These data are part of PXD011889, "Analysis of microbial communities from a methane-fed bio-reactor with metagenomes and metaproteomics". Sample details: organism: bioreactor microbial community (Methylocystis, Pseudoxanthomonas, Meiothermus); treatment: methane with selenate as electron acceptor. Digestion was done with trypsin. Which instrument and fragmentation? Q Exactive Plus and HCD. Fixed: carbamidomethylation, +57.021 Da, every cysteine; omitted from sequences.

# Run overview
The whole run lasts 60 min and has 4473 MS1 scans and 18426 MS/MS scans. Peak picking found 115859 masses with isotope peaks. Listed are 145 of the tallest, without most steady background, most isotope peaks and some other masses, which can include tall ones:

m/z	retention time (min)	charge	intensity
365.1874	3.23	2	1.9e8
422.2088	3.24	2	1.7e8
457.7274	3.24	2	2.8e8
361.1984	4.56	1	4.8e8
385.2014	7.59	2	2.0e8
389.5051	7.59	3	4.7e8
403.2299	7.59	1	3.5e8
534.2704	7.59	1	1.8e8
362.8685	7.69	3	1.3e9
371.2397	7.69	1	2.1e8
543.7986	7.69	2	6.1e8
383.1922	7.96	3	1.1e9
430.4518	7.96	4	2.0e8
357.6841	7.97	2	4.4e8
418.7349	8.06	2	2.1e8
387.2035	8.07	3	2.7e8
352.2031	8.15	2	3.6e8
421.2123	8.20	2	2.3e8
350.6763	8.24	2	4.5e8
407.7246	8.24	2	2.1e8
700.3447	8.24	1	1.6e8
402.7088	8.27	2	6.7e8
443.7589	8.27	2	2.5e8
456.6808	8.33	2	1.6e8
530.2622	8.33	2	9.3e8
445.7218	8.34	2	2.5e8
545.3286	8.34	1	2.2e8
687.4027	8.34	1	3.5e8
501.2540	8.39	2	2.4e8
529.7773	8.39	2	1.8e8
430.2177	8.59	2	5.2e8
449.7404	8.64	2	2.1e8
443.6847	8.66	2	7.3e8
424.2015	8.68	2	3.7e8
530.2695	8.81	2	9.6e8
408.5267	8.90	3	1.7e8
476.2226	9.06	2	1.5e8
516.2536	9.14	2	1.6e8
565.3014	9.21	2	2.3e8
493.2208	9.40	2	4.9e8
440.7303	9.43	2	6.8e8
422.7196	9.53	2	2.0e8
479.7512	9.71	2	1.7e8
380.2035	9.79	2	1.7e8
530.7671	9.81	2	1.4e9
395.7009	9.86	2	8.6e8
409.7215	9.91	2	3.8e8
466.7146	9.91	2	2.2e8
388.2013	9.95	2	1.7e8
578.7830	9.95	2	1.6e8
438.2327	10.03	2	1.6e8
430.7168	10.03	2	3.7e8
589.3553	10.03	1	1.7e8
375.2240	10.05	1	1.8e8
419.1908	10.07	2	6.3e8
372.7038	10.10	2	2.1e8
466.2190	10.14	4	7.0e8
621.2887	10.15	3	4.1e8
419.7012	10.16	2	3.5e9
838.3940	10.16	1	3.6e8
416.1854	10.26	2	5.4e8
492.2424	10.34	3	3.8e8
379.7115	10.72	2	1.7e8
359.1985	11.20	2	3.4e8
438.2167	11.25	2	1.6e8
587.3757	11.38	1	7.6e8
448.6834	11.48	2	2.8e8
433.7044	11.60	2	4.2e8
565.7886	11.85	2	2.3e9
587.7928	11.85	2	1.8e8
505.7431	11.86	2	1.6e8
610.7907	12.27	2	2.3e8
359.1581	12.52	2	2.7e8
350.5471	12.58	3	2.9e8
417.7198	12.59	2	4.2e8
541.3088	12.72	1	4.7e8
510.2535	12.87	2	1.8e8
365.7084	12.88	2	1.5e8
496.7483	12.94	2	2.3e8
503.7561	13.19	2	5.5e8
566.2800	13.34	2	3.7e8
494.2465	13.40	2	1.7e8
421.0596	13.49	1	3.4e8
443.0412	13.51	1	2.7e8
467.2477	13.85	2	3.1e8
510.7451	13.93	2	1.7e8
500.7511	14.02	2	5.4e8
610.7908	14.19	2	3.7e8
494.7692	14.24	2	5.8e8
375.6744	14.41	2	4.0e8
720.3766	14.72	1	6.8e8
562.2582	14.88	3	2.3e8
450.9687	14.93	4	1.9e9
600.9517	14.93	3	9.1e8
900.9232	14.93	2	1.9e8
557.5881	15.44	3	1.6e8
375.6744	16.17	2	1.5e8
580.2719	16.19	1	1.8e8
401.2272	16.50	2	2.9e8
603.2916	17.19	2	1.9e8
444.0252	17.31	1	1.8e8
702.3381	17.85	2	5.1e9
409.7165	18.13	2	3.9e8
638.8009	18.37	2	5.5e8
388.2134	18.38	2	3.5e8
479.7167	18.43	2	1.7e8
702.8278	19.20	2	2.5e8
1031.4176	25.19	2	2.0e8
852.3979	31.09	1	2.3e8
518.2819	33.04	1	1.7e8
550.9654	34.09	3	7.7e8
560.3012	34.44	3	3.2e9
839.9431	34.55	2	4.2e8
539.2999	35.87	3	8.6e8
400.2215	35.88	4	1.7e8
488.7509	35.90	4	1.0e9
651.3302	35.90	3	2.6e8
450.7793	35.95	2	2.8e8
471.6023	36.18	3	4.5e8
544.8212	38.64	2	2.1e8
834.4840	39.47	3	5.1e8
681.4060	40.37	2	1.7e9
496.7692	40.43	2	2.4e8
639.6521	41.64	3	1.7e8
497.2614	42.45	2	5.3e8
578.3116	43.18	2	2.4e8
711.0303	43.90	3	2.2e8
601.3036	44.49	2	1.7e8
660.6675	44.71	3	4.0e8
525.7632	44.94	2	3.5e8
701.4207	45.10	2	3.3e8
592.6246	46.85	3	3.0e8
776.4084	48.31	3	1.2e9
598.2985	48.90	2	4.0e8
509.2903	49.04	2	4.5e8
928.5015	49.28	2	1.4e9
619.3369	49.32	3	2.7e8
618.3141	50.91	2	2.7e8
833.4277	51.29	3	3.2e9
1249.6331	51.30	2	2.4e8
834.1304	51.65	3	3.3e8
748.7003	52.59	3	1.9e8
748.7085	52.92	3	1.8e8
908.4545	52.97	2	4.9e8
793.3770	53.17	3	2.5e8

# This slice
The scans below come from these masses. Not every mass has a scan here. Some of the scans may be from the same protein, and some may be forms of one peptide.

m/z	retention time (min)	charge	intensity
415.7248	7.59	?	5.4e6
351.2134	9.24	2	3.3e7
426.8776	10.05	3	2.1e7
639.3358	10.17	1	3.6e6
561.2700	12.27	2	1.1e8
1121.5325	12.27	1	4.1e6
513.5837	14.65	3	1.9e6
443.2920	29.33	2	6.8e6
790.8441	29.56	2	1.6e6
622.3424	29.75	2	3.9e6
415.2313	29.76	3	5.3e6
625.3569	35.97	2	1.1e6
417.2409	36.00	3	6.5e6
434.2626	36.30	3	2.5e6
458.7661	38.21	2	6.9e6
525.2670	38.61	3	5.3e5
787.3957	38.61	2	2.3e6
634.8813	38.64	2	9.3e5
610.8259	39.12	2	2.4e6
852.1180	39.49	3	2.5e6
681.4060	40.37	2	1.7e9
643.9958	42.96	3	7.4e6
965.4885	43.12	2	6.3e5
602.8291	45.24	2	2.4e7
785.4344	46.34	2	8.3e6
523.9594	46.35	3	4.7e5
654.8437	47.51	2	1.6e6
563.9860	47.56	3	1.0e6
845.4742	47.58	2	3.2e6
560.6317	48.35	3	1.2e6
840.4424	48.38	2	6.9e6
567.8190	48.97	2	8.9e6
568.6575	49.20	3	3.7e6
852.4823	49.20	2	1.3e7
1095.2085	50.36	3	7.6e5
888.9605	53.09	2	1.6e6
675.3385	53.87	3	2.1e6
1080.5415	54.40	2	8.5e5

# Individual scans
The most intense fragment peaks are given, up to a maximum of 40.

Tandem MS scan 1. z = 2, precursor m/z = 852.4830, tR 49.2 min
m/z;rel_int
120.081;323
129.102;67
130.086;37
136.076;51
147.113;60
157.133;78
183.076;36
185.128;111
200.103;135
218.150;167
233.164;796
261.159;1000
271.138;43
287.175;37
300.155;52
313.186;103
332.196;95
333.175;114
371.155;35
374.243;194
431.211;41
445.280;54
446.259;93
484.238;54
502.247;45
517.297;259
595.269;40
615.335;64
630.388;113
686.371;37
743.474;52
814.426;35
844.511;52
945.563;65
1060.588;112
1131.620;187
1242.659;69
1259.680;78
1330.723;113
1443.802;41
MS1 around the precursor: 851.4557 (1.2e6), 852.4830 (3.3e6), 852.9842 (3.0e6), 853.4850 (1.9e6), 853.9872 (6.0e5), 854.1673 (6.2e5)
Identified fragments: 147.113 (y1 +K), 218.150 (y2 +A), 333.175 (y3 +D), 446.259 (y4 +L), 517.297 (y5 +A), 630.388 (y6 +I), 743.474 (y7 +L), 844.511 (y8 +T), 945.563 (y9 +T), 1060.588 (y10 +D), 1131.620 (y11 +A), 1259.680 (y12 +Q), 1330.723 (y13 +A), 1443.802 (y14 +L), 261.159 (b2 +IF), 374.243 (b3 +L), 445.280 (b4 +A), 129.102 (y1-H2O), 130.086 (y1-NH3), 1242.659 (y12-NH3), 233.164 (a2), 157.133 (int. LA-CO), 185.128 (int. LA), 200.103 (int. AQ), 271.138 (int. AQA), 300.155 (int. ALD), 313.186 (int. LAQ), 332.196 (int. FLA), 431.211 (int. DTTL), 120.081 (imm(F))
Likeliest peptide: IFLAQADTTLIALDAK (0.99)
Source protein: a variant or close relative of PQQ-dependent dehydrogenase, methanol/ethanol family (F7D13_10890, A0ABX6EIM0, Methylocystis rosea)

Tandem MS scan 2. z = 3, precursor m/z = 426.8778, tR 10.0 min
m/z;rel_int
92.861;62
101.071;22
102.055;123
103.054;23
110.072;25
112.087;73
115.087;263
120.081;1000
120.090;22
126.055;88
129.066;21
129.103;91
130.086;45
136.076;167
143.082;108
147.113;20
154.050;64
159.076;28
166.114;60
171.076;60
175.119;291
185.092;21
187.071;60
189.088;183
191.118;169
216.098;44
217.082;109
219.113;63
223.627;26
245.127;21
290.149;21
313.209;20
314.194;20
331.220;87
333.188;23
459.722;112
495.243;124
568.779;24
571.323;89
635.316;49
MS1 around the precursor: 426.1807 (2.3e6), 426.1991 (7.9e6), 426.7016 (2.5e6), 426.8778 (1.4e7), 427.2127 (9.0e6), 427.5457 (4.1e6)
Identified fragments: 175.119 (y1 +R), 331.220 (y2 +R), 166.114 (y2 2+), 223.627 (y3 2+ +N[Deamidated]), 459.722 (y8 2+), 495.243 (y9 2+ +A), 568.779 (y10 2+ +F), 143.082 (b2 +AA), 290.149 (b3 +F), 313.209 (y2-H2O), 314.194 (y2-NH3), 115.087 (a2), 129.066 (int. AG), 159.076 (int. GE-CO), 187.071 (int. GE), 189.088 (int. ES-CO), 191.118 (int. AF-CO), 216.098 (int. SQ), 217.082 (int. ES), 219.113 (int. AF), 101.071 (imm(Q)), 102.055 (imm(E)), 112.087 (imm(R-NH3)), 120.081 (imm(F))
Likeliest peptide: AAFAGESQAN[Deamidated]RR (0.98)
Source protein: Rubrerythrin (LMG27198_17310, A0A9W6LRX2, Methylocystis echinoides)

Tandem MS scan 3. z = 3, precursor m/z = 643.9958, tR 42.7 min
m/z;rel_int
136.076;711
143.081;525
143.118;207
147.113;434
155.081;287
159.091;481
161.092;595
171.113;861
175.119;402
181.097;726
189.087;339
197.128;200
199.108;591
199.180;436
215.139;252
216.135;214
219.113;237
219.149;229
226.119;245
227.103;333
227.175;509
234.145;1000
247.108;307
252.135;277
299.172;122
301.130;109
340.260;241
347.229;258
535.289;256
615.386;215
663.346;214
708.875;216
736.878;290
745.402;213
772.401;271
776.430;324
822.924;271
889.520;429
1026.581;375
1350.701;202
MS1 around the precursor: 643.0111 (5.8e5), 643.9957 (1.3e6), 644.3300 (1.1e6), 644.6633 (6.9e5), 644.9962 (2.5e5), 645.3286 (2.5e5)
Identified fragments: 147.113 (y1 +K), 234.145 (y2 +S), 347.229 (y3 +L), 535.289 (y5 +GM), 663.346 (y6 +Q), 776.430 (y7 +L), 889.520 (y8 +L), 1026.581 (y9 +H), 736.878 (y13 2+), 772.401 (y14 2+ +A), 216.135 (y2-H2O), 226.119 (int. AGP), 299.172 (int. LQG), 136.076 (imm(Y))
Likeliest peptide: TTPSAGPEYHLLQGMLSK (0.98)
Source protein: Outer membrane protein assembly factor BamE (F7D13_02755, A0ABX6EF27, Methylocystis rosea)

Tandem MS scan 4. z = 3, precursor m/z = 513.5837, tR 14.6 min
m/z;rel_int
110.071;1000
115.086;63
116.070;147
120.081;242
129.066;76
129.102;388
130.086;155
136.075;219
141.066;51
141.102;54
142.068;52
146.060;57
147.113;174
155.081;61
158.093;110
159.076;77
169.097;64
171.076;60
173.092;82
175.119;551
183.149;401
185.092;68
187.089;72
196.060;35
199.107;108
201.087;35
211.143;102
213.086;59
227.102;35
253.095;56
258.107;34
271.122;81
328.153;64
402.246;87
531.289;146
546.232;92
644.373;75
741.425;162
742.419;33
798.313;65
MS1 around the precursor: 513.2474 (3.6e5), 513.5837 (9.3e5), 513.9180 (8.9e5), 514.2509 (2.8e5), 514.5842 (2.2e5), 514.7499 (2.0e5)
Identified fragments: 175.119 (y1 +R), 402.246 (y3 +QV), 531.289 (y4 +E), 644.373 (y5 +I), 741.425 (y6 +P), 546.232 (b4), 798.313 (b6 +HD), 158.093 (y1-NH3), 271.122 (b2-NH3), 183.149 (int. PI-CO), 185.092 (int. DP-CO), 211.143 (int. PI), 213.086 (int. DP), 253.095 (int. HD), 258.107 (int. EQ), 110.071 (imm(H))
Likeliest peptide: MREEHDPIEQVR (0.99)
Source protein: Pyruvate dehydrogenase E1 component subunit alpha (pdhA2, A0A9W6GUQ3, Methylocystis echinoides)

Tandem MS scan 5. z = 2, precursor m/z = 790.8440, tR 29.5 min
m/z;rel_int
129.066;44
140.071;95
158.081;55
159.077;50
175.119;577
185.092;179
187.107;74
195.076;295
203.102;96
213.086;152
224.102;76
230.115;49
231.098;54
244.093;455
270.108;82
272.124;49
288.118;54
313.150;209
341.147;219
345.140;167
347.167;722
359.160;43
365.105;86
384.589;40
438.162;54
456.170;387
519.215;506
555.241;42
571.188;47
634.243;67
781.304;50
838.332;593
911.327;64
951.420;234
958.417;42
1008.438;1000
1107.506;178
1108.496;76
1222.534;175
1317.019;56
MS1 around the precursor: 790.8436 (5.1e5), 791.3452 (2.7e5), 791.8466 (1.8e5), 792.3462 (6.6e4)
Identified fragments: 175.119 (y1 +R), 347.167 (y3 +GD), 519.215 (y5 +GD), 634.243 (y6 +D), 781.304 (y7 +F), 838.332 (y8 +G), 951.420 (y9 +L), 1008.438 (y10 +G), 1107.506 (y11 +V), 1222.534 (y12 +D), 231.098 (b2 +ET), 288.118 (b3 +G), 359.160 (b4 +A), 213.086 (b2-H2O), 270.108 (b3-H2O), 341.147 (b4-H2O), 456.170 (b5-H2O), 555.241 (b6-H2O), 203.102 (a2), 129.066 (int. GA), 159.077 (int. TG), 230.115 (int. TGA), 244.093 (int. GAD), 272.124 (int. DVG), 345.140 (int. TGAD)
Likeliest peptide: ETGADVGLGFDGDGDR (0.99)
Source protein: Phosphoglucomutase (LMG27198_27410, A0A9W6GVF2, Methylocystis echinoides)

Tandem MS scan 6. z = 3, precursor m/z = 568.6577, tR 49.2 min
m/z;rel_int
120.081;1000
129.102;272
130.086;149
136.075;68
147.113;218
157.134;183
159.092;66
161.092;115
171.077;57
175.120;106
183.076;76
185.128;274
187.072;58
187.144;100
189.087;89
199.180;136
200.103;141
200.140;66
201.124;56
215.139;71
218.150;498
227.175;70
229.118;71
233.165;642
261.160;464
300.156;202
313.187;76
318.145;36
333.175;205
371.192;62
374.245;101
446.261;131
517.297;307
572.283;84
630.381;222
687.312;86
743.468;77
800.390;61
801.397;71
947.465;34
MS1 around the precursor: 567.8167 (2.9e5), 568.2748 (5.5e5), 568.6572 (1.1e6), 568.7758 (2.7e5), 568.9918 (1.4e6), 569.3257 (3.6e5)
The same neutral mass as scan 1, in a different charge state and at about the same time. Recurring here: scan 1's b3, y1, y2, y3, y4, y5, y6 and y7.
Identified fragments: 147.113 (y1 +K), 218.150 (y2 +A), 333.175 (y3 +D), 446.261 (y4 +L), 517.297 (y5 +A), 630.381 (y6 +I), 743.468 (y7 +L), 261.160 (b2 +IF), 374.245 (b3 +L), 129.102 (y1-H2O), 130.086 (y1-NH3), 200.140 (y2-H2O), 201.124 (y2-NH3), 233.165 (a2), 157.134 (int. LA-CO), 185.128 (int. LA), 187.072 (int. AD), 187.144 (int. TL-CO), 199.180 (int. LI-CO), 200.103 (int. AQ), 215.139 (int. TL), 227.175 (int. LI), 229.118 (int. LD), 300.156 (int. ALD), 313.187 (int. LAQ), 371.192 (int. ALDA), 120.081 (imm(F))
Likeliest peptide: IFLAQADTTLIALDAK (0.99)
Source protein: a variant or close relative of PQQ-dependent dehydrogenase, methanol/ethanol family (F7D13_10890, A0ABX6EIM0, Methylocystis rosea)

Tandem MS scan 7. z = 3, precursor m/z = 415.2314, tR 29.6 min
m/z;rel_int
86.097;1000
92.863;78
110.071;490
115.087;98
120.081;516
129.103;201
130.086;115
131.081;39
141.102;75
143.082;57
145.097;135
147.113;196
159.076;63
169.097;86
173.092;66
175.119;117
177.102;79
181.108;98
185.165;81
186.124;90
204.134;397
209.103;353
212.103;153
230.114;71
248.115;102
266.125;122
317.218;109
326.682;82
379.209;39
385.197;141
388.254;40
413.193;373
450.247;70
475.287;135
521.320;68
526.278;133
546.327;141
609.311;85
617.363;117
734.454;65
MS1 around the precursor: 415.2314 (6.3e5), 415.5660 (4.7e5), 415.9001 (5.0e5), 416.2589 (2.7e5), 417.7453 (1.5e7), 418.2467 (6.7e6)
Identified fragments: 147.113 (y1 +K), 204.134 (y2 +G), 317.218 (y3 +L), 388.254 (y4 +A), 475.287 (y5 +S), 546.327 (y6 +A), 617.363 (y7 +A), 209.103 (b2 +HA), 266.125 (b3 +G), 413.193 (b4 +F), 526.278 (b5 +L), 129.103 (y1-H2O), 130.086 (y1-NH3), 186.124 (y2-H2O), 248.115 (b3-H2O), 609.311 (b6-H2O), 181.108 (a2), 385.197 (a4), 115.087 (int. AA-CO), 131.081 (int. AS-CO), 143.082 (int. AA), 145.097 (int. TA-CO), 159.076 (int. AS), 173.092 (int. TA), 212.103 (int. AAS-H2O), 230.114 (int. AAS), 86.097 (imm(L/I)), 110.071 (imm(H)), 120.081 (imm(F))
Likeliest peptide: HAGFLTAASALGK (0.99)
Source protein: Pyrophosphate--fructose 6-phosphate 1-phosphotransferase (pfp, A0A9W6GS06, Methylocystis echinoides)

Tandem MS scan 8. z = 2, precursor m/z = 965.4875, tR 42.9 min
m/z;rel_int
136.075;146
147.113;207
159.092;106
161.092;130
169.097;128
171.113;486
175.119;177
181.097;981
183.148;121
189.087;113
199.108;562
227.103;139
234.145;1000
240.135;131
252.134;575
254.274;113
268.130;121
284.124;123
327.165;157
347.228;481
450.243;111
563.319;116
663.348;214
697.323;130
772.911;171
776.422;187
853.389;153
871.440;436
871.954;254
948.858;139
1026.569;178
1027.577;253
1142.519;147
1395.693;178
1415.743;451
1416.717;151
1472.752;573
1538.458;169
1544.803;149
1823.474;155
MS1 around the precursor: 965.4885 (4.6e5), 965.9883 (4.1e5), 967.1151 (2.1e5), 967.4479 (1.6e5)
The same neutral mass as scan 3, in a different charge state and at about the same time. The peaks in common include that scan's y1, y2, y3, y6, y7 and y9.
Identified fragments: 147.113 (y1 +K), 234.145 (y2 +S), 347.228 (y3 +L), 663.348 (y6 +QGM), 776.422 (y7 +L), 1026.569 (y9 +HL), 1415.743 (y12 +PEY), 1472.752 (y13 +G), 1395.693 (b13), 284.124 (int. GPE), 136.075 (imm(Y))
Likeliest peptide: TTPSAGPEYHLLQGMLSK (0.99)
Source protein: Outer membrane protein assembly factor BamE (F7D13_02755, A0ABX6EF27, Methylocystis rosea)

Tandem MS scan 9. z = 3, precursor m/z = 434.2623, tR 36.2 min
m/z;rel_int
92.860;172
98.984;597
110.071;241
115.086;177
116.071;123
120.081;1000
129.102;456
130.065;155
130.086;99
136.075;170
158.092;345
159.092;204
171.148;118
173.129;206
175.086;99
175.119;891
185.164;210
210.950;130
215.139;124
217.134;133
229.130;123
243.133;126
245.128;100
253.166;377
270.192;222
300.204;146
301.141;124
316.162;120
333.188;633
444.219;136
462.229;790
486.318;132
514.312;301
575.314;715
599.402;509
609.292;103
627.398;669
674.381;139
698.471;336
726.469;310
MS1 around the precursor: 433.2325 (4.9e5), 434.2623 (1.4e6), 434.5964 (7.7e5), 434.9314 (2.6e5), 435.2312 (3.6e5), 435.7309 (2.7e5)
Identified fragments: 175.119 (y1 +R), 333.188 (y3 +SA), 462.229 (y4 +E), 575.314 (y5 +I), 674.381 (y6 +V), 270.192 (b2 +LR), 514.312 (b4 +PF), 627.398 (b5 +L), 726.469 (b6 +V), 158.092 (y1-NH3), 229.130 (y2-NH3), 316.162 (y3-NH3), 444.219 (y4-H2O), 253.166 (b2-NH3), 486.318 (a4), 599.402 (a5), 698.471 (a6), 215.139 (int. IE-CO), 217.134 (int. PF-CO), 243.133 (int. IE), 245.128 (int. PF), 120.081 (imm(F))
Likeliest peptide: LRPFLVIESAR (0.99)
Source protein: Polyprenyl synthetase family protein (F7D13_05945, A0ABX6EHI2, Methylocystis rosea)

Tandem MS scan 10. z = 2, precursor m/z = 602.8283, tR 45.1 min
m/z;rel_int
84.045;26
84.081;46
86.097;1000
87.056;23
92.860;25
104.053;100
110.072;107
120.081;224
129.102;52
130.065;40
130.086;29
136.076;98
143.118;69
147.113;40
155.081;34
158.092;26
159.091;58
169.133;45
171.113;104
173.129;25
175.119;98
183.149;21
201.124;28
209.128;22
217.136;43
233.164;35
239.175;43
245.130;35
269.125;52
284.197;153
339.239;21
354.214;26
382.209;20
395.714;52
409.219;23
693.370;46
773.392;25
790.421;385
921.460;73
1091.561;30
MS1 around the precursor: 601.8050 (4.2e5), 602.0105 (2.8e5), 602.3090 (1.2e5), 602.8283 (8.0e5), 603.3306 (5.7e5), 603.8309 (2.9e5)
Identified fragments: 175.119 (y1 +R), 409.219 (y3 +FS), 693.370 (y6 +GNI), 790.421 (y7 +P), 395.714 (y7 2+), 921.460 (y8 +M), 1091.561 (y10 +GI), 171.113 (b2 +IG), 284.197 (b3 +I), 158.092 (y1-NH3), 773.392 (y7-NH3), 143.118 (a2), 155.081 (int. PG), 217.136 (int. IM-CO), 245.130 (int. IM), 269.125 (int. PGN), 382.209 (int. PGNI), 86.097 (imm(L/I)), 87.056 (imm(N)), 104.053 (imm(M)), 120.081 (imm(F))
Likeliest peptide: IGIMPGNIFSR (0.99)
Source protein: Succinate--CoA ligase [ADP-forming] subunit alpha (sucD, A0A9W6GRA2, Methylocystis echinoides)

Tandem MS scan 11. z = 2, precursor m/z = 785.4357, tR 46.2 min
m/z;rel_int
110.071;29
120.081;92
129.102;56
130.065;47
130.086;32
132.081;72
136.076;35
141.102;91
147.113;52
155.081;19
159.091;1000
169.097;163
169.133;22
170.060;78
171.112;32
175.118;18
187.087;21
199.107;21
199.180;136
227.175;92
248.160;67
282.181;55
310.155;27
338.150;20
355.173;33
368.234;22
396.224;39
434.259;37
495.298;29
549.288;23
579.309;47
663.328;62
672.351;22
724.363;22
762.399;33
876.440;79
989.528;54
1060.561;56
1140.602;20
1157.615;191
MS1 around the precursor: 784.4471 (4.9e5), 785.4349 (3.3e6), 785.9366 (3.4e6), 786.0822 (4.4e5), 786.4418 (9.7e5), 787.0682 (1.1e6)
Identified fragments: 147.113 (y1 +K), 248.160 (y2 +T), 434.259 (y4 +SV), 549.288 (y5 +D), 663.328 (y6 +N), 762.399 (y7 +V), 876.440 (y8 +N), 989.528 (y9 +I), 1060.561 (y10 +A), 1157.615 (y11 +P), 579.309 (y11 2+), 672.351 (y12 2+ +W), 227.175 (b2 +LL), 129.102 (y1-H2O), 130.086 (y1-NH3), 199.180 (a2), 141.102 (int. PA-CO), 169.097 (int. PA), 282.181 (int. PAI), 396.224 (int. PAIN), 159.091 (imm(W))
Likeliest peptide: LLWPAINVNDSVTK (0.99)
Source protein: Adenosylhomocysteinase (ahcY, A0ABX6EJY7, Methylocystis rosea)

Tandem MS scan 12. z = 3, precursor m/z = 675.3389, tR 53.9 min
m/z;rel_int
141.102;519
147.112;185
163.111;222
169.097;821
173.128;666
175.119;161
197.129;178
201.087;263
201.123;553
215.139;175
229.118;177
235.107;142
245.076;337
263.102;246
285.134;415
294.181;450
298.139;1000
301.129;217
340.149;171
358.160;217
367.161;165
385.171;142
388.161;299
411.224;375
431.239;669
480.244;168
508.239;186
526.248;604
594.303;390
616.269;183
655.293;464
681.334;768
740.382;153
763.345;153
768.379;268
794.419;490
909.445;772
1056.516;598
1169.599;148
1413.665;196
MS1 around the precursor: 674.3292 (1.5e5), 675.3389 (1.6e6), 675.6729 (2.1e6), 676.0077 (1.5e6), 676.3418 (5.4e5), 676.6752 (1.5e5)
Identified fragments: 147.112 (y1 +K), 294.181 (y2 +F), 431.239 (y3 +H), 594.303 (y4 +Y), 681.334 (y5 +S), 794.419 (y6 +L), 909.445 (y7 +D), 1056.516 (y8 +F), 1169.599 (y9 +L), 1413.665 (y11 +DE), 201.123 (b2 +LS), 480.244 (b5-H2O), 173.128 (a2), 141.102 (int. PA-CO), 169.097 (int. PA), 201.087 (int. AE), 229.118 (int. LD), 235.107 (int. FD-CO), 245.076 (int. DE), 263.102 (int. FD), 285.134 (int. HF), 298.139 (int. PAE), 301.129 (int. YH), 340.149 (int. ELD-H2O), 358.160 (int. ELD), 385.171 (int. SPAE), 388.161 (int. SYH), 411.224 (int. PAEL), 526.248 (int. PAELD), 655.293 (int. PAELDE)
Likeliest peptide: LSPAELDELFDLSYHFK (0.99)
Source protein: Adenylosuccinate lyase (purB, A0A9W6GRB6, Methylocystis echinoides)

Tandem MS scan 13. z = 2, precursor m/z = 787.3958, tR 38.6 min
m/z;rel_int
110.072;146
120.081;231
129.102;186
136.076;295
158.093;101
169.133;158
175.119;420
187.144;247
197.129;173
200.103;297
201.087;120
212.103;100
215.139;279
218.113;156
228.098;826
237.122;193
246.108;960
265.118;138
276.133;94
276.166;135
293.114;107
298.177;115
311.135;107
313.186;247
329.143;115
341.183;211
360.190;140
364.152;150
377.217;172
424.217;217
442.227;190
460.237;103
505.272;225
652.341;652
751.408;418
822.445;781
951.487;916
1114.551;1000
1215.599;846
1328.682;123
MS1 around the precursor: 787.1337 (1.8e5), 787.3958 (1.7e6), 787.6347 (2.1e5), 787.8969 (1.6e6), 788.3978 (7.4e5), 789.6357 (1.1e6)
Identified fragments: 175.119 (y1 +R), 276.166 (y2 +T), 377.217 (y3 +T), 505.272 (y4 +Q), 652.341 (y5 +F), 751.408 (y6 +V), 822.445 (y7 +A), 951.487 (y8 +E), 1114.551 (y9 +Y), 1215.599 (y10 +T), 1328.682 (y11 +L), 246.108 (b3 +SGT), 460.237 (b5 +LT), 158.093 (y1-NH3), 360.190 (y3-NH3), 228.098 (b3-H2O), 341.183 (b4-H2O), 442.227 (b5-H2O), 218.113 (a3), 187.144 (int. TL-CO), 197.129 (int. TL-H2O), 201.087 (int. EA), 215.139 (int. TL), 237.122 (int. TY-CO), 265.118 (int. TY), 276.133 (int. FQ), 293.114 (int. YE), 364.152 (int. YEA), 120.081 (imm(F)), 136.076 (imm(Y))
Likeliest peptide: SGTLTYEAVFQTTR (0.99)
Source protein: Succinate--CoA ligase [ADP-forming] subunit alpha (sucD, A0A9W6GRA2, Methylocystis echinoides)

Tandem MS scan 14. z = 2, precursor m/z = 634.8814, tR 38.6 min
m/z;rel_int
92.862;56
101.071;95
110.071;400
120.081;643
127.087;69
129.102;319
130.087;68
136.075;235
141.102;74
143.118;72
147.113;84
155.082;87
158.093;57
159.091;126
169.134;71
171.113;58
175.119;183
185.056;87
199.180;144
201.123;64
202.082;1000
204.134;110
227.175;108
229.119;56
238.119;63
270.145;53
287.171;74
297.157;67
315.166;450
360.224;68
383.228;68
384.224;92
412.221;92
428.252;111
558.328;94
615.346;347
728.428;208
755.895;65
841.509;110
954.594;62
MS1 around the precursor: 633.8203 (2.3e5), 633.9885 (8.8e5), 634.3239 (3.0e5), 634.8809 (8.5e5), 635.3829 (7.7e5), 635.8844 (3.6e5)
Identified fragments: 147.113 (y1 +K), 204.134 (y2 +G), 360.224 (y4 +GV), 558.328 (y6 +PT), 615.346 (y7 +G), 728.428 (y8 +I), 841.509 (y9 +L), 954.594 (y10 +L), 202.082 (b2 +SN), 315.166 (b3 +I), 428.252 (b4 +L), 129.102 (y1-H2O), 130.087 (y1-NH3), 185.056 (b2-NH3), 297.157 (b3-H2O), 287.171 (a3), 127.087 (int. GP-CO), 143.118 (int. IG-CO), 155.082 (int. GP), 171.113 (int. IG), 199.180 (int. IL-CO), 227.175 (int. IL), 412.221 (int. PTGVG)
Likeliest peptide: SNILLIGPTGVGK (0.99)
Source protein: ATP-dependent Clp protease ATP-binding subunit ClpX (clpX, A0A9W6GRY5, Methylocystis echinoides)

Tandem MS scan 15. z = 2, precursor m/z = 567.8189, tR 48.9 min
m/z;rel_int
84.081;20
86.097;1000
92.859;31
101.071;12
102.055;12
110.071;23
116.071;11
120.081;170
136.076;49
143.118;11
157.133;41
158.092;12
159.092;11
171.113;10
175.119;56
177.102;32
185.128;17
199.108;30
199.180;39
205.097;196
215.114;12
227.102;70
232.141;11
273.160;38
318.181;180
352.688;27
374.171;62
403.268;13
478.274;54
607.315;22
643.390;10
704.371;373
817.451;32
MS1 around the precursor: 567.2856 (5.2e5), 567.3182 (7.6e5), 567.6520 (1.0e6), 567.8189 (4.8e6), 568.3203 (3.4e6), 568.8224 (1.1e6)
Identified fragments: 175.119 (y1 +R), 232.141 (y2 +G), 478.274 (y4 +FV), 607.315 (y5 +E), 704.371 (y6 +P), 352.688 (y6 2+), 817.451 (y7 +I), 205.097 (b2 +FG), 318.181 (b3 +L), 158.092 (y1-NH3), 215.114 (y2-NH3), 177.102 (a2), 143.118 (int. GL-CO), 171.113 (int. GL), 199.108 (int. PE-CO), 227.102 (int. PE), 374.171 (int. PEF), 86.097 (imm(L/I)), 102.055 (imm(E)), 120.081 (imm(F))
Likeliest peptide: FGLIPEFVGR (0.99)
Source protein: ATP-dependent Clp protease ATP-binding subunit ClpX (clpX, A0A9W6GRY5, Methylocystis echinoides)

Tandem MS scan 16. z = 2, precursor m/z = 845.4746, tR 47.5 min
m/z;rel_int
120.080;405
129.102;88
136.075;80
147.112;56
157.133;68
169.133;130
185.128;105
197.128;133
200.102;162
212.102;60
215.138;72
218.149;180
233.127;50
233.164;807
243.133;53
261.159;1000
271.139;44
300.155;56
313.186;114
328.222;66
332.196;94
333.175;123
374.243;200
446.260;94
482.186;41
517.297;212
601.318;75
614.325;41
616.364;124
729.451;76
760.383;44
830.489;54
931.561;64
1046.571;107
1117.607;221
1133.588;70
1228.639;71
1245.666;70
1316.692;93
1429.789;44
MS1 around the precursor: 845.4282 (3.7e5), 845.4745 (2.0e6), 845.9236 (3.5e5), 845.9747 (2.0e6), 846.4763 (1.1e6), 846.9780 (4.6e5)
Identified fragments: 147.112 (y1 +K), 218.149 (y2 +A), 333.175 (y3 +D), 446.260 (y4 +L), 517.297 (y5 +A), 616.364 (y6 +V), 729.451 (y7 +L), 830.489 (y8 +T), 1046.571 (y10 +DT), 1117.607 (y11 +A), 1245.666 (y12 +Q), 1316.692 (y13 +A), 1429.789 (y14 +L), 261.159 (b2 +IF), 374.243 (b3 +L), 129.102 (y1-H2O), 1228.639 (y12-NH3), 614.325 (y12-H2O 2+), 233.164 (a2), 157.133 (int. LA-CO), 185.128 (int. LA), 197.128 (int. TL-H2O), 200.102 (int. AQ), 215.138 (int. TL), 271.139 (int. AQA), 300.155 (int. ALD), 313.186 (int. LAQ), 332.196 (int. FLA), 120.080 (imm(F))
Likeliest peptide: IFLAQADTTLVALDAK (0.99)
Source protein: PQQ-dependent dehydrogenase, methanol/ethanol family (F7D13_10890, A0ABX6EIM0, Methylocystis rosea)

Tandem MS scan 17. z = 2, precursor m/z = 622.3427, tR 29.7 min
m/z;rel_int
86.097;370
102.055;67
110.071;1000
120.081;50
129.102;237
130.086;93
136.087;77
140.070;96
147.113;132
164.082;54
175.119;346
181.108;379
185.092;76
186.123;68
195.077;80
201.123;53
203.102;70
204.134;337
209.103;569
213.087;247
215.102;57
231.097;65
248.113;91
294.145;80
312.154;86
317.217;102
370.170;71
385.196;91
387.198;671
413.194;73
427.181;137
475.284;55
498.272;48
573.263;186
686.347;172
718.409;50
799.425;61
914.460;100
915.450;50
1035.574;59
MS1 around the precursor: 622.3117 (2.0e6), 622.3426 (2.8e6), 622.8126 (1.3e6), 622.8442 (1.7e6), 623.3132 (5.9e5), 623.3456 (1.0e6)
The same neutral mass as scan 7, at another charge and at about the same time. Recurring here: that scan's b2, b4, y1, y2, y3 and y5.
Identified fragments: 147.113 (y1 +K), 204.134 (y2 +G), 317.217 (y3 +L), 475.284 (y5 +SA), 718.409 (y8 +TAA), 1035.574 (y11 +GFL), 209.103 (b2 +HA), 413.194 (b4 +GF), 129.102 (y1-H2O), 130.086 (y1-NH3), 186.123 (y2-H2O), 248.113 (b3-H2O), 181.108 (a2), 385.196 (a4), 86.097 (imm(L/I)), 110.071 (imm(H)), 120.081 (imm(F))
Likeliest peptide: HAGFLTAASALGK (0.99)
Source protein: Pyrophosphate--fructose 6-phosphate 1-phosphotransferase (pfp, A0A9W6GS06, Methylocystis echinoides)

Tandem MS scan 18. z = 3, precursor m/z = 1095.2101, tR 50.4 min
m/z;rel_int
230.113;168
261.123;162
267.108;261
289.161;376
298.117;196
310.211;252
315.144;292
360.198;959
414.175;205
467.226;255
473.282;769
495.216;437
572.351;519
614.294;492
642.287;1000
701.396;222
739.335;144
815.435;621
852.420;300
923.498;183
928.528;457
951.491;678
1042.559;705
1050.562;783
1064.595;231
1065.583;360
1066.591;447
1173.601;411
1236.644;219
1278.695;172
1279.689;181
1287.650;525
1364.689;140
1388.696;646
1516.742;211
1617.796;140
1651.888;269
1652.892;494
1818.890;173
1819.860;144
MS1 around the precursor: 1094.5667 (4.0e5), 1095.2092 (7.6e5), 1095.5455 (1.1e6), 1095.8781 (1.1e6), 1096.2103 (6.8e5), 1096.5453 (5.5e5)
Identified fragments: none made
Likeliest peptide: not identified

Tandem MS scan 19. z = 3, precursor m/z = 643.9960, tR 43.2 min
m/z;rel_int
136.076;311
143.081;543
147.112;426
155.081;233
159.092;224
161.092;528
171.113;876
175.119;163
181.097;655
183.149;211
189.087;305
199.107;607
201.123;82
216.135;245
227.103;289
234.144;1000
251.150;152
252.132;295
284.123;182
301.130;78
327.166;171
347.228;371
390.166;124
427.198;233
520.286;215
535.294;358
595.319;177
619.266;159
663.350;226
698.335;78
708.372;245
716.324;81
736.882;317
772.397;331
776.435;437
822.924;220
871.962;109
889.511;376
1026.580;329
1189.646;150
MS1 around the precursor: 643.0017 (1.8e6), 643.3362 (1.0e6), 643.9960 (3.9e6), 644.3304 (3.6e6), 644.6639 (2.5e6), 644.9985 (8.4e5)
Same precursor as scan 3. Shared peaks include scan 3's y3, y5, y6, y7, y8, y9, y13 2+ and y14 2+.
Identified fragments: 147.112 (y1 +K), 234.144 (y2 +S), 347.228 (y3 +L), 535.294 (y5 +GM), 663.350 (y6 +Q), 776.435 (y7 +L), 889.511 (y8 +L), 1026.580 (y9 +H), 1189.646 (y10 +Y), 595.319 (y10 2+), 708.372 (y12 2+ +PE), 736.882 (y13 2+ +G), 772.397 (y14 2+ +A), 216.135 (y2-H2O), 155.081 (int. GP), 171.113 (int. TP-CO), 181.097 (int. TP-H2O), 199.107 (int. TP), 201.123 (int. LS), 227.103 (int. PE), 251.150 (int. HL), 284.123 (int. GPE), 301.130 (int. YH), 390.166 (int. PEY), 136.076 (imm(Y))
Likeliest peptide: TTPSAGPEYHLLQGMLSK (0.98)
Source protein: Outer membrane protein assembly factor BamE (F7D13_02755, A0ABX6EF27, Methylocystis rosea)

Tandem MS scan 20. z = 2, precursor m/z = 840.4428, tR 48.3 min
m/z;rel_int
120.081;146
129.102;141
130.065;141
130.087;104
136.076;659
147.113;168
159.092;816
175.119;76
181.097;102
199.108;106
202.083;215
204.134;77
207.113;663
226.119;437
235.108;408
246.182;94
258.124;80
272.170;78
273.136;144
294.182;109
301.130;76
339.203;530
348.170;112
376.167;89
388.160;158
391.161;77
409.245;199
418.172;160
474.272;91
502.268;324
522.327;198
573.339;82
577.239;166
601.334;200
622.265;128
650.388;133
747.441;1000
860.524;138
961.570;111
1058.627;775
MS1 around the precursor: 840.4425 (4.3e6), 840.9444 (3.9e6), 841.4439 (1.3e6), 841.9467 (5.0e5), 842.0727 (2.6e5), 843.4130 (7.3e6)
Identified fragments: 147.113 (y1 +K), 246.182 (y2 +V), 409.245 (y3 +Y), 522.327 (y4 +L), 650.388 (y5 +Q), 747.441 (y6 +P), 860.524 (y7 +I), 961.570 (y8 +T), 1058.627 (y9 +P), 235.108 (b2 +AY), 622.265 (b5 +SNW), 129.102 (y1-H2O), 130.087 (y1-NH3), 418.172 (b4-H2O), 207.113 (a2), 181.097 (int. PT-H2O), 199.108 (int. PT), 202.083 (int. SN), 226.119 (int. PQ), 273.136 (int. NW-CO), 301.130 (int. NW), 339.203 (int. IPQ), 388.160 (int. SNW), 502.268 (int. PQLY), 601.334 (int. PQLYV), 136.076 (imm(Y)), 159.092 (imm(W))
Likeliest peptide: AYSNWPTIPQLYVK (0.99)
Source protein: a variant or close relative of Glutaredoxin (grlA, A0A9W6GQR8, Methylocystis echinoides)

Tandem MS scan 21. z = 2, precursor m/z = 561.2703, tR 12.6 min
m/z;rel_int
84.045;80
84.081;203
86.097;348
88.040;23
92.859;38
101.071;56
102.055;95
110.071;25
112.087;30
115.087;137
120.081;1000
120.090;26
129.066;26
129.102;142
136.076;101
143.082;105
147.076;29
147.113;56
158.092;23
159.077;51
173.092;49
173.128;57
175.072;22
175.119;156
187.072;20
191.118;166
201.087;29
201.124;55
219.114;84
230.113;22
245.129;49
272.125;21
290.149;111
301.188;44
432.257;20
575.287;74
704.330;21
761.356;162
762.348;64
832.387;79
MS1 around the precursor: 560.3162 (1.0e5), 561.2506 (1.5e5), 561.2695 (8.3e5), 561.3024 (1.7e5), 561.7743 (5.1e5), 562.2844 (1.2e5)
Relative to scan 2, the neutral mass is about 157.09 Da lighter. Recurring here: that scan's b2, b3 and y1.
Identified fragments: 175.119 (y1 +R), 575.287 (y5), 704.330 (y6 +E), 761.356 (y7 +G), 832.387 (y8 +A), 143.082 (b2 +AA), 290.149 (b3 +F), 762.348 (b8), 158.092 (y1-NH3), 115.087 (a2), 129.066 (int. AG), 159.077 (int. GE-CO), 187.072 (int. GE), 191.118 (int. AF-CO), 219.114 (int. AF), 84.045 (imm(E-H2O)), 101.071 (imm(Q)), 102.055 (imm(E)), 112.087 (imm(R-NH3)), 120.081 (imm(F))
Likeliest peptide: AAFAGESQANR (0.99)
Source protein: Rubrerythrin (LMG27198_17310, A0A9W6LRX2, Methylocystis echinoides)

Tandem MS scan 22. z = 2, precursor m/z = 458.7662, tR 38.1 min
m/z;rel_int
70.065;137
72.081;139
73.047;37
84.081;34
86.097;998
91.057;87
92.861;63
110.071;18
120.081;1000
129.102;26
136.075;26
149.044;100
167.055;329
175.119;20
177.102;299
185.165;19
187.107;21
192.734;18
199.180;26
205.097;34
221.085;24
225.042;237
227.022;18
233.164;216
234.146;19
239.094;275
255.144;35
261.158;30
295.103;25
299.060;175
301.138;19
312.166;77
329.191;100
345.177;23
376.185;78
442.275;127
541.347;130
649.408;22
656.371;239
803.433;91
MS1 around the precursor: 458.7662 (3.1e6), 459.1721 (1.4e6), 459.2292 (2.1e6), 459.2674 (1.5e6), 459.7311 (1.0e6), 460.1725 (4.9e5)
Identified fragments: 175.119 (y1 +R), 329.191 (y3 +GP), 442.275 (y4 +L), 541.347 (y5 +V), 656.371 (y6 +D), 803.433 (y7 +F), 261.158 (b2 +LF), 376.185 (b3 +D), 255.144 (y2-NH3), 312.166 (y3-NH3), 233.164 (a2), 70.065 (imm(P)), 72.081 (imm(V)), 86.097 (imm(L/I)), 120.081 (imm(F))
Likeliest peptide: LFDVLGPR (0.99)
Source protein: Large ribosomal subunit protein bL17 (rplQ, A0A3G8M6J4, Methylocystis rosea)

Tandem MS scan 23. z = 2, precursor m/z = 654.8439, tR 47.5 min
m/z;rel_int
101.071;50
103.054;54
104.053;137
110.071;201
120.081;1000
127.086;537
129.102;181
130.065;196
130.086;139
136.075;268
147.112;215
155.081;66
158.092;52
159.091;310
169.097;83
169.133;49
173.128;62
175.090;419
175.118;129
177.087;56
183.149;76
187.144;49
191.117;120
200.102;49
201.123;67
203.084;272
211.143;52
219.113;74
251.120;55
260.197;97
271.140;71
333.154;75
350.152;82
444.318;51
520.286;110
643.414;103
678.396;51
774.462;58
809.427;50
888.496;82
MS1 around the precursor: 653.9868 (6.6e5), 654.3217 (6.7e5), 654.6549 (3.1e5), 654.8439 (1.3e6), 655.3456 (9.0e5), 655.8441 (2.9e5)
Identified fragments: 147.112 (y1 +K), 260.197 (y2 +I), 444.318 (y4 +AL), 643.414 (y6 +AQ), 888.496 (y8 +NM), 203.084 (b2 +AM), 350.152 (b3 +F), 129.102 (y1-H2O), 130.086 (y1-NH3), 175.090 (a2), 191.117 (int. FA-CO), 200.102 (int. AQ), 219.113 (int. FA), 271.140 (int. AQA), 333.154 (int. FAN), 101.071 (imm(Q)), 104.053 (imm(M)), 120.081 (imm(F))
Likeliest peptide: AMFANMAQALIK (0.99)
Source protein: Large ribosomal subunit protein bL17 (rplQ, A0A3G8M6J4, Methylocystis rosea)

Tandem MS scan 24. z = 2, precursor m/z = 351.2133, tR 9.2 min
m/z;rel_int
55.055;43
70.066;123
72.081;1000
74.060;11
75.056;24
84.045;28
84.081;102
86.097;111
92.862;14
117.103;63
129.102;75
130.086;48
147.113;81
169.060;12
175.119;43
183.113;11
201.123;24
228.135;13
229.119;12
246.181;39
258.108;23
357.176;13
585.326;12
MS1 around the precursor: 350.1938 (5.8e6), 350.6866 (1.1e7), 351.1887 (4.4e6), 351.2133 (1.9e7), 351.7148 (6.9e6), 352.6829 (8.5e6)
Identified fragments: 147.113 (y1 +K), 246.181 (y2 +V), 357.176 (b4), 129.102 (y1-H2O), 130.086 (y1-NH3), 70.066 (imm(P)), 72.081 (imm(V)), 74.060 (imm(T)), 84.081 (imm(K-NH3))
Likeliest peptide: SATPVVK (0.45); else something else (0.55)
Source protein: Uncharacterized protein (EA658_01335, A0ABY1WHZ0, Pseudoxanthomonas winnipegensis), if the peptide is right

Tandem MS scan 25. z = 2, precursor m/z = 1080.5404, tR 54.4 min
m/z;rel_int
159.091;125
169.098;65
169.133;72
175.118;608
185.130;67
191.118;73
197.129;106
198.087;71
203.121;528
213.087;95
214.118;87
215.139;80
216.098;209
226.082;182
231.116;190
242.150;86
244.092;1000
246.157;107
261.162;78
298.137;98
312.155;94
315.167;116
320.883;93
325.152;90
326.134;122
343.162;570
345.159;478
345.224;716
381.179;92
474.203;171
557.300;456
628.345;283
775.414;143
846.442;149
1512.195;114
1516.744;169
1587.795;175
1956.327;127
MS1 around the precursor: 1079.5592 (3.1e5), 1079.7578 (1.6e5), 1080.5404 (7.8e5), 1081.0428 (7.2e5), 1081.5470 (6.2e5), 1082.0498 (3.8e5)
Identified fragments: none made
Likeliest peptide: unidentified

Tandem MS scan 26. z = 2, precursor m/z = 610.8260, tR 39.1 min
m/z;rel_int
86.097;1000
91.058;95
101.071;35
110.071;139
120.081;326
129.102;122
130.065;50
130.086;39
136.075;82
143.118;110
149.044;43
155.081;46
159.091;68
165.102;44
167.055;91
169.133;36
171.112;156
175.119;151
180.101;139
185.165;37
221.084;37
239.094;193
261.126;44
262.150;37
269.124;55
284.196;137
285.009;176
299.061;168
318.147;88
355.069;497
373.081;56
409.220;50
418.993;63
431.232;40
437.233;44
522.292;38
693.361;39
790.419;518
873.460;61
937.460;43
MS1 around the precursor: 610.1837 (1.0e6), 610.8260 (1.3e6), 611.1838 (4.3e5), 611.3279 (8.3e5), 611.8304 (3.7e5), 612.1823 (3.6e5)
Compared with scan 10, this peptide measures about 16.00 Da heavier. The peaks in common include that scan's b2, b3, y1, y3, y6 and y7. Shifted by that mass: scan 10's y8 to 937.460.
Identified fragments: 175.119 (y1 +R), 262.150 (y2 +S), 409.220 (y3 +F), 693.361 (y6 +GNI), 790.419 (y7 +P), 937.460 (y8 +M[Oxidation]), 171.112 (b2 +IG), 284.196 (b3 +I), 431.232 (b4 +M[Oxidation]), 873.460 (y8-CH4SO), 143.118 (a2), 155.081 (int. PG), 261.126 (int. IM[Oxidation]), 269.124 (int. PGN), 318.147 (int. GIM[Oxidation]), 86.097 (imm(L/I)), 120.081 (imm(F))
Likeliest peptide: IGIM[Oxidation]PGNIFSR (0.99)
Source protein: Succinate--CoA ligase [ADP-forming] subunit alpha (sucD, A0A9W6GRA2, Methylocystis echinoides)

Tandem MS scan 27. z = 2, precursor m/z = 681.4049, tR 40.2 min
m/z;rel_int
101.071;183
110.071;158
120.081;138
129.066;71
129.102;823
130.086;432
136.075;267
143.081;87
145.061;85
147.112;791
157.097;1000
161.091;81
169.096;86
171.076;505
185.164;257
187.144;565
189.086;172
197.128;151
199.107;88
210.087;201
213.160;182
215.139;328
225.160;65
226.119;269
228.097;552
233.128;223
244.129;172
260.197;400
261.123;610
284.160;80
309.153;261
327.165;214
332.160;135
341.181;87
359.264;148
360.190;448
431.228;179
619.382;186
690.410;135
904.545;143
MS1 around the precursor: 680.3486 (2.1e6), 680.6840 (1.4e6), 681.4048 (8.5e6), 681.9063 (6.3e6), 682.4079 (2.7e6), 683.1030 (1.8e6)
Identified fragments: none made
Likeliest peptide: no peptide assigned

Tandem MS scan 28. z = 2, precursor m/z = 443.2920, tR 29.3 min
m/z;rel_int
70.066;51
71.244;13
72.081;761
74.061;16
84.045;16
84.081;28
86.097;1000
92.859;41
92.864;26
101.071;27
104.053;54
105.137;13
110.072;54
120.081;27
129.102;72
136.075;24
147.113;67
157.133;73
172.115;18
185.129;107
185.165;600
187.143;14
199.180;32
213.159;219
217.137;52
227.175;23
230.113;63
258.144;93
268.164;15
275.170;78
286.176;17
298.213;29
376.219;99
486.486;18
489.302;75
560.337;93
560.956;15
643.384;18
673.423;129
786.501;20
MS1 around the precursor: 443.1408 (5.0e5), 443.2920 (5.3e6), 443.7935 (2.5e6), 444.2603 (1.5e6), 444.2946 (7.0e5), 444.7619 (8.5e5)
Identified fragments: 147.113 (y1 +K), 275.170 (y2 +Q), 376.219 (y3 +T), 489.302 (y4 +L), 560.337 (y5 +A), 673.423 (y6 +L), 786.501 (y7 +L), 213.159 (b2 +VL), 129.102 (y1-H2O), 258.144 (y2-NH3), 185.165 (a2), 157.133 (int. LA-CO), 185.129 (int. LA), 199.180 (int. LL-CO), 227.175 (int. LL), 230.113 (int. TQ), 268.164 (int. ALT-H2O), 286.176 (int. ALT), 298.213 (int. LLA), 72.081 (imm(V)), 74.061 (imm(T)), 84.045 (imm(Q-NH3)), 84.081 (imm(K-NH3)), 86.097 (imm(L/I)), 101.071 (imm(Q))
Likeliest peptide: VLLALTQK (0.99)
Source protein: Adenylosuccinate lyase (purB, A0A9W6GRB6, Methylocystis echinoides)

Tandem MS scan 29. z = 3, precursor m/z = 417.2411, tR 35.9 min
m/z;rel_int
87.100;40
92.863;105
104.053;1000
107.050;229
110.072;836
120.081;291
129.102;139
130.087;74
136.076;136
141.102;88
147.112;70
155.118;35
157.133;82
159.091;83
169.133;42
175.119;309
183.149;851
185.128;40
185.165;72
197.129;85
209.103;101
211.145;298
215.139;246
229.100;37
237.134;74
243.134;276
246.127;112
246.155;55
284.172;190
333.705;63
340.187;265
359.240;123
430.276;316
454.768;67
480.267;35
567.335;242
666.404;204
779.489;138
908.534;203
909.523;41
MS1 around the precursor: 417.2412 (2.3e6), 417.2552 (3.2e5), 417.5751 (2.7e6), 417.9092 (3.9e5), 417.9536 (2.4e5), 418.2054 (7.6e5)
Identified fragments: 175.119 (y1 +R), 246.155 (y2 +A), 359.240 (y3 +L), 430.276 (y4 +A), 567.335 (y5 +H), 284.172 (y5 2+), 666.404 (y6 +V), 333.705 (y6 2+), 779.489 (y7 +I), 908.534 (y8 +E), 454.768 (y8 2+), 229.100 (b2 +MP), 157.133 (int. AL-CO), 183.149 (int. PI-CO), 185.128 (int. AL), 209.103 (int. HA), 211.145 (int. PI), 215.139 (int. IE-CO), 237.134 (int. VH), 243.134 (int. IE), 340.187 (int. PIE), 104.053 (imm(M)), 110.072 (imm(H))
Likeliest peptide: MPIEIVHALAR (0.99)
Source protein: Fumarate hydratase class II (fumC, A0ABX6ELF4, Methylocystis rosea)

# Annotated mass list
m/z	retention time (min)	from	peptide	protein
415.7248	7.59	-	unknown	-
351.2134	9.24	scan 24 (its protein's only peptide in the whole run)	SATPVVK (only a guess)	Uncharacterized protein (A0ABY1WHZ0), if the peptide is right (rests on one peptide)
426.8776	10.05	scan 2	AAFAGESQAN[Deamidated]RR	Rubrerythrin (A0A9W6LRX2)
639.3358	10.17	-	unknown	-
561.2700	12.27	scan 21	AAFAGESQANR	Rubrerythrin (A0A9W6LRX2)
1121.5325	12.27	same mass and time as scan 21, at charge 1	AAFAGESQANR	Rubrerythrin (A0A9W6LRX2)
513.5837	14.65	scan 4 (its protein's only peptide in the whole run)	MREEHDPIEQVR	pdhA2 (rests on one peptide)
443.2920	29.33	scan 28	VLLALTQK	purB
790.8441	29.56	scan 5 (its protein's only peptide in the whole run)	ETGADVGLGFDGDGDR	Phosphoglucomutase (A0A9W6GVF2) (rests on one peptide)
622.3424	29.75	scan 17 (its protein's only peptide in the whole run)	HAGFLTAASALGK	pfp (rests on one peptide)
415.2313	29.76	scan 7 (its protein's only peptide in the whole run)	HAGFLTAASALGK	pfp (rests on one peptide)
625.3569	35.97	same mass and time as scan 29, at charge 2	MPIEIVHALAR	fumC
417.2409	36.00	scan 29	MPIEIVHALAR	fumC
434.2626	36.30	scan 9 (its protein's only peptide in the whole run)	LRPFLVIESAR	Polyprenyl synthetase family protein (A0ABX6EHI2) (rests on one peptide)
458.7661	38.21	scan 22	LFDVLGPR	rplQ
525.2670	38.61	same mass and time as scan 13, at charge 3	SGTLTYEAVFQTTR	sucD
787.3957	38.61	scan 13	SGTLTYEAVFQTTR	sucD
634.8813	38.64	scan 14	SNILLIGPTGVGK	clpX
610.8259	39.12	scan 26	IGIM[Oxidation]PGNIFSR	sucD
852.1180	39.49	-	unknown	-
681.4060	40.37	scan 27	unknown	-
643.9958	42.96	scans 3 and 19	TTPSAGPEYHLLQGMLSK	Outer membrane protein assembly factor BamE (A0ABX6EF27)
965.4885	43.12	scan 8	TTPSAGPEYHLLQGMLSK	Outer membrane protein assembly factor BamE (A0ABX6EF27)
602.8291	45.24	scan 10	IGIMPGNIFSR	sucD
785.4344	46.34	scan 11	LLWPAINVNDSVTK	ahcY
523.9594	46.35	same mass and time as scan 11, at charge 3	LLWPAINVNDSVTK	ahcY
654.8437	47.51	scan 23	AMFANMAQALIK	rplQ
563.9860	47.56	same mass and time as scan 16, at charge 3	IFLAQADTTLVALDAK	PQQ-dependent dehydrogenase, methanol/ethanol family (A0ABX6EIM0)
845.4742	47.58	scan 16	IFLAQADTTLVALDAK	PQQ-dependent dehydrogenase, methanol/ethanol family (A0ABX6EIM0)
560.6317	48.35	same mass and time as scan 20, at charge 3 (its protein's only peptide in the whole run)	AYSNWPTIPQLYVK	a variant or close relative of grlA (rests on one peptide)
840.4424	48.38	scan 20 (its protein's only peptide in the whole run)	AYSNWPTIPQLYVK	a variant or close relative of grlA (rests on one peptide)
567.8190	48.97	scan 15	FGLIPEFVGR	clpX
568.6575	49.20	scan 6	IFLAQADTTLIALDAK	a variant or close relative of PQQ-dependent dehydrogenase, methanol/ethanol family (A0ABX6EIM0)
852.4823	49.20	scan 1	IFLAQADTTLIALDAK	a variant or close relative of PQQ-dependent dehydrogenase, methanol/ethanol family (A0ABX6EIM0)
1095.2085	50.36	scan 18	unknown	-
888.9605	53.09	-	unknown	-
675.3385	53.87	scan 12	LSPAELDELFDLSYHFK	purB
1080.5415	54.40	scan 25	unknown	-

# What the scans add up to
- Scans 1, 6 and 16: 2 peptides of PQQ-dependent dehydrogenase, methanol/ethanol family (F7D13_10890, A0ABX6EIM0, Methylocystis rosea) or of its close relatives.
- Scans 2 and 21: 2 peptides of Rubrerythrin (LMG27198_17310, A0A9W6LRX2, Methylocystis echinoides). These scans cover residues 15-26 of its 139 residues.
- Scans 10, 13 and 26: 2 peptides of Succinate--CoA ligase [ADP-forming] subunit alpha (sucD, A0A9W6GRA2, Methylocystis echinoides). These scans cover residues 135-145 and 154-167 of its 294 residues.
- Scans 12 and 28: 2 peptides of Adenylosuccinate lyase (purB, A0A9W6GRB6, Methylocystis echinoides). These scans cover residues 360-367 and 406-422 of its 434 residues.
- Scans 14 and 15: 2 peptides of ATP-dependent Clp protease ATP-binding subunit ClpX (clpX, A0A9W6GRY5, Methylocystis echinoides). These scans cover residues 112-124 and 295-304 of its 421 residues.
- Scans 22 and 23: 2 peptides of Large ribosomal subunit protein bL17 (rplQ, A0A3G8M6J4, Methylocystis rosea). These scans cover residues 19-30 and 79-86 of its 137 residues.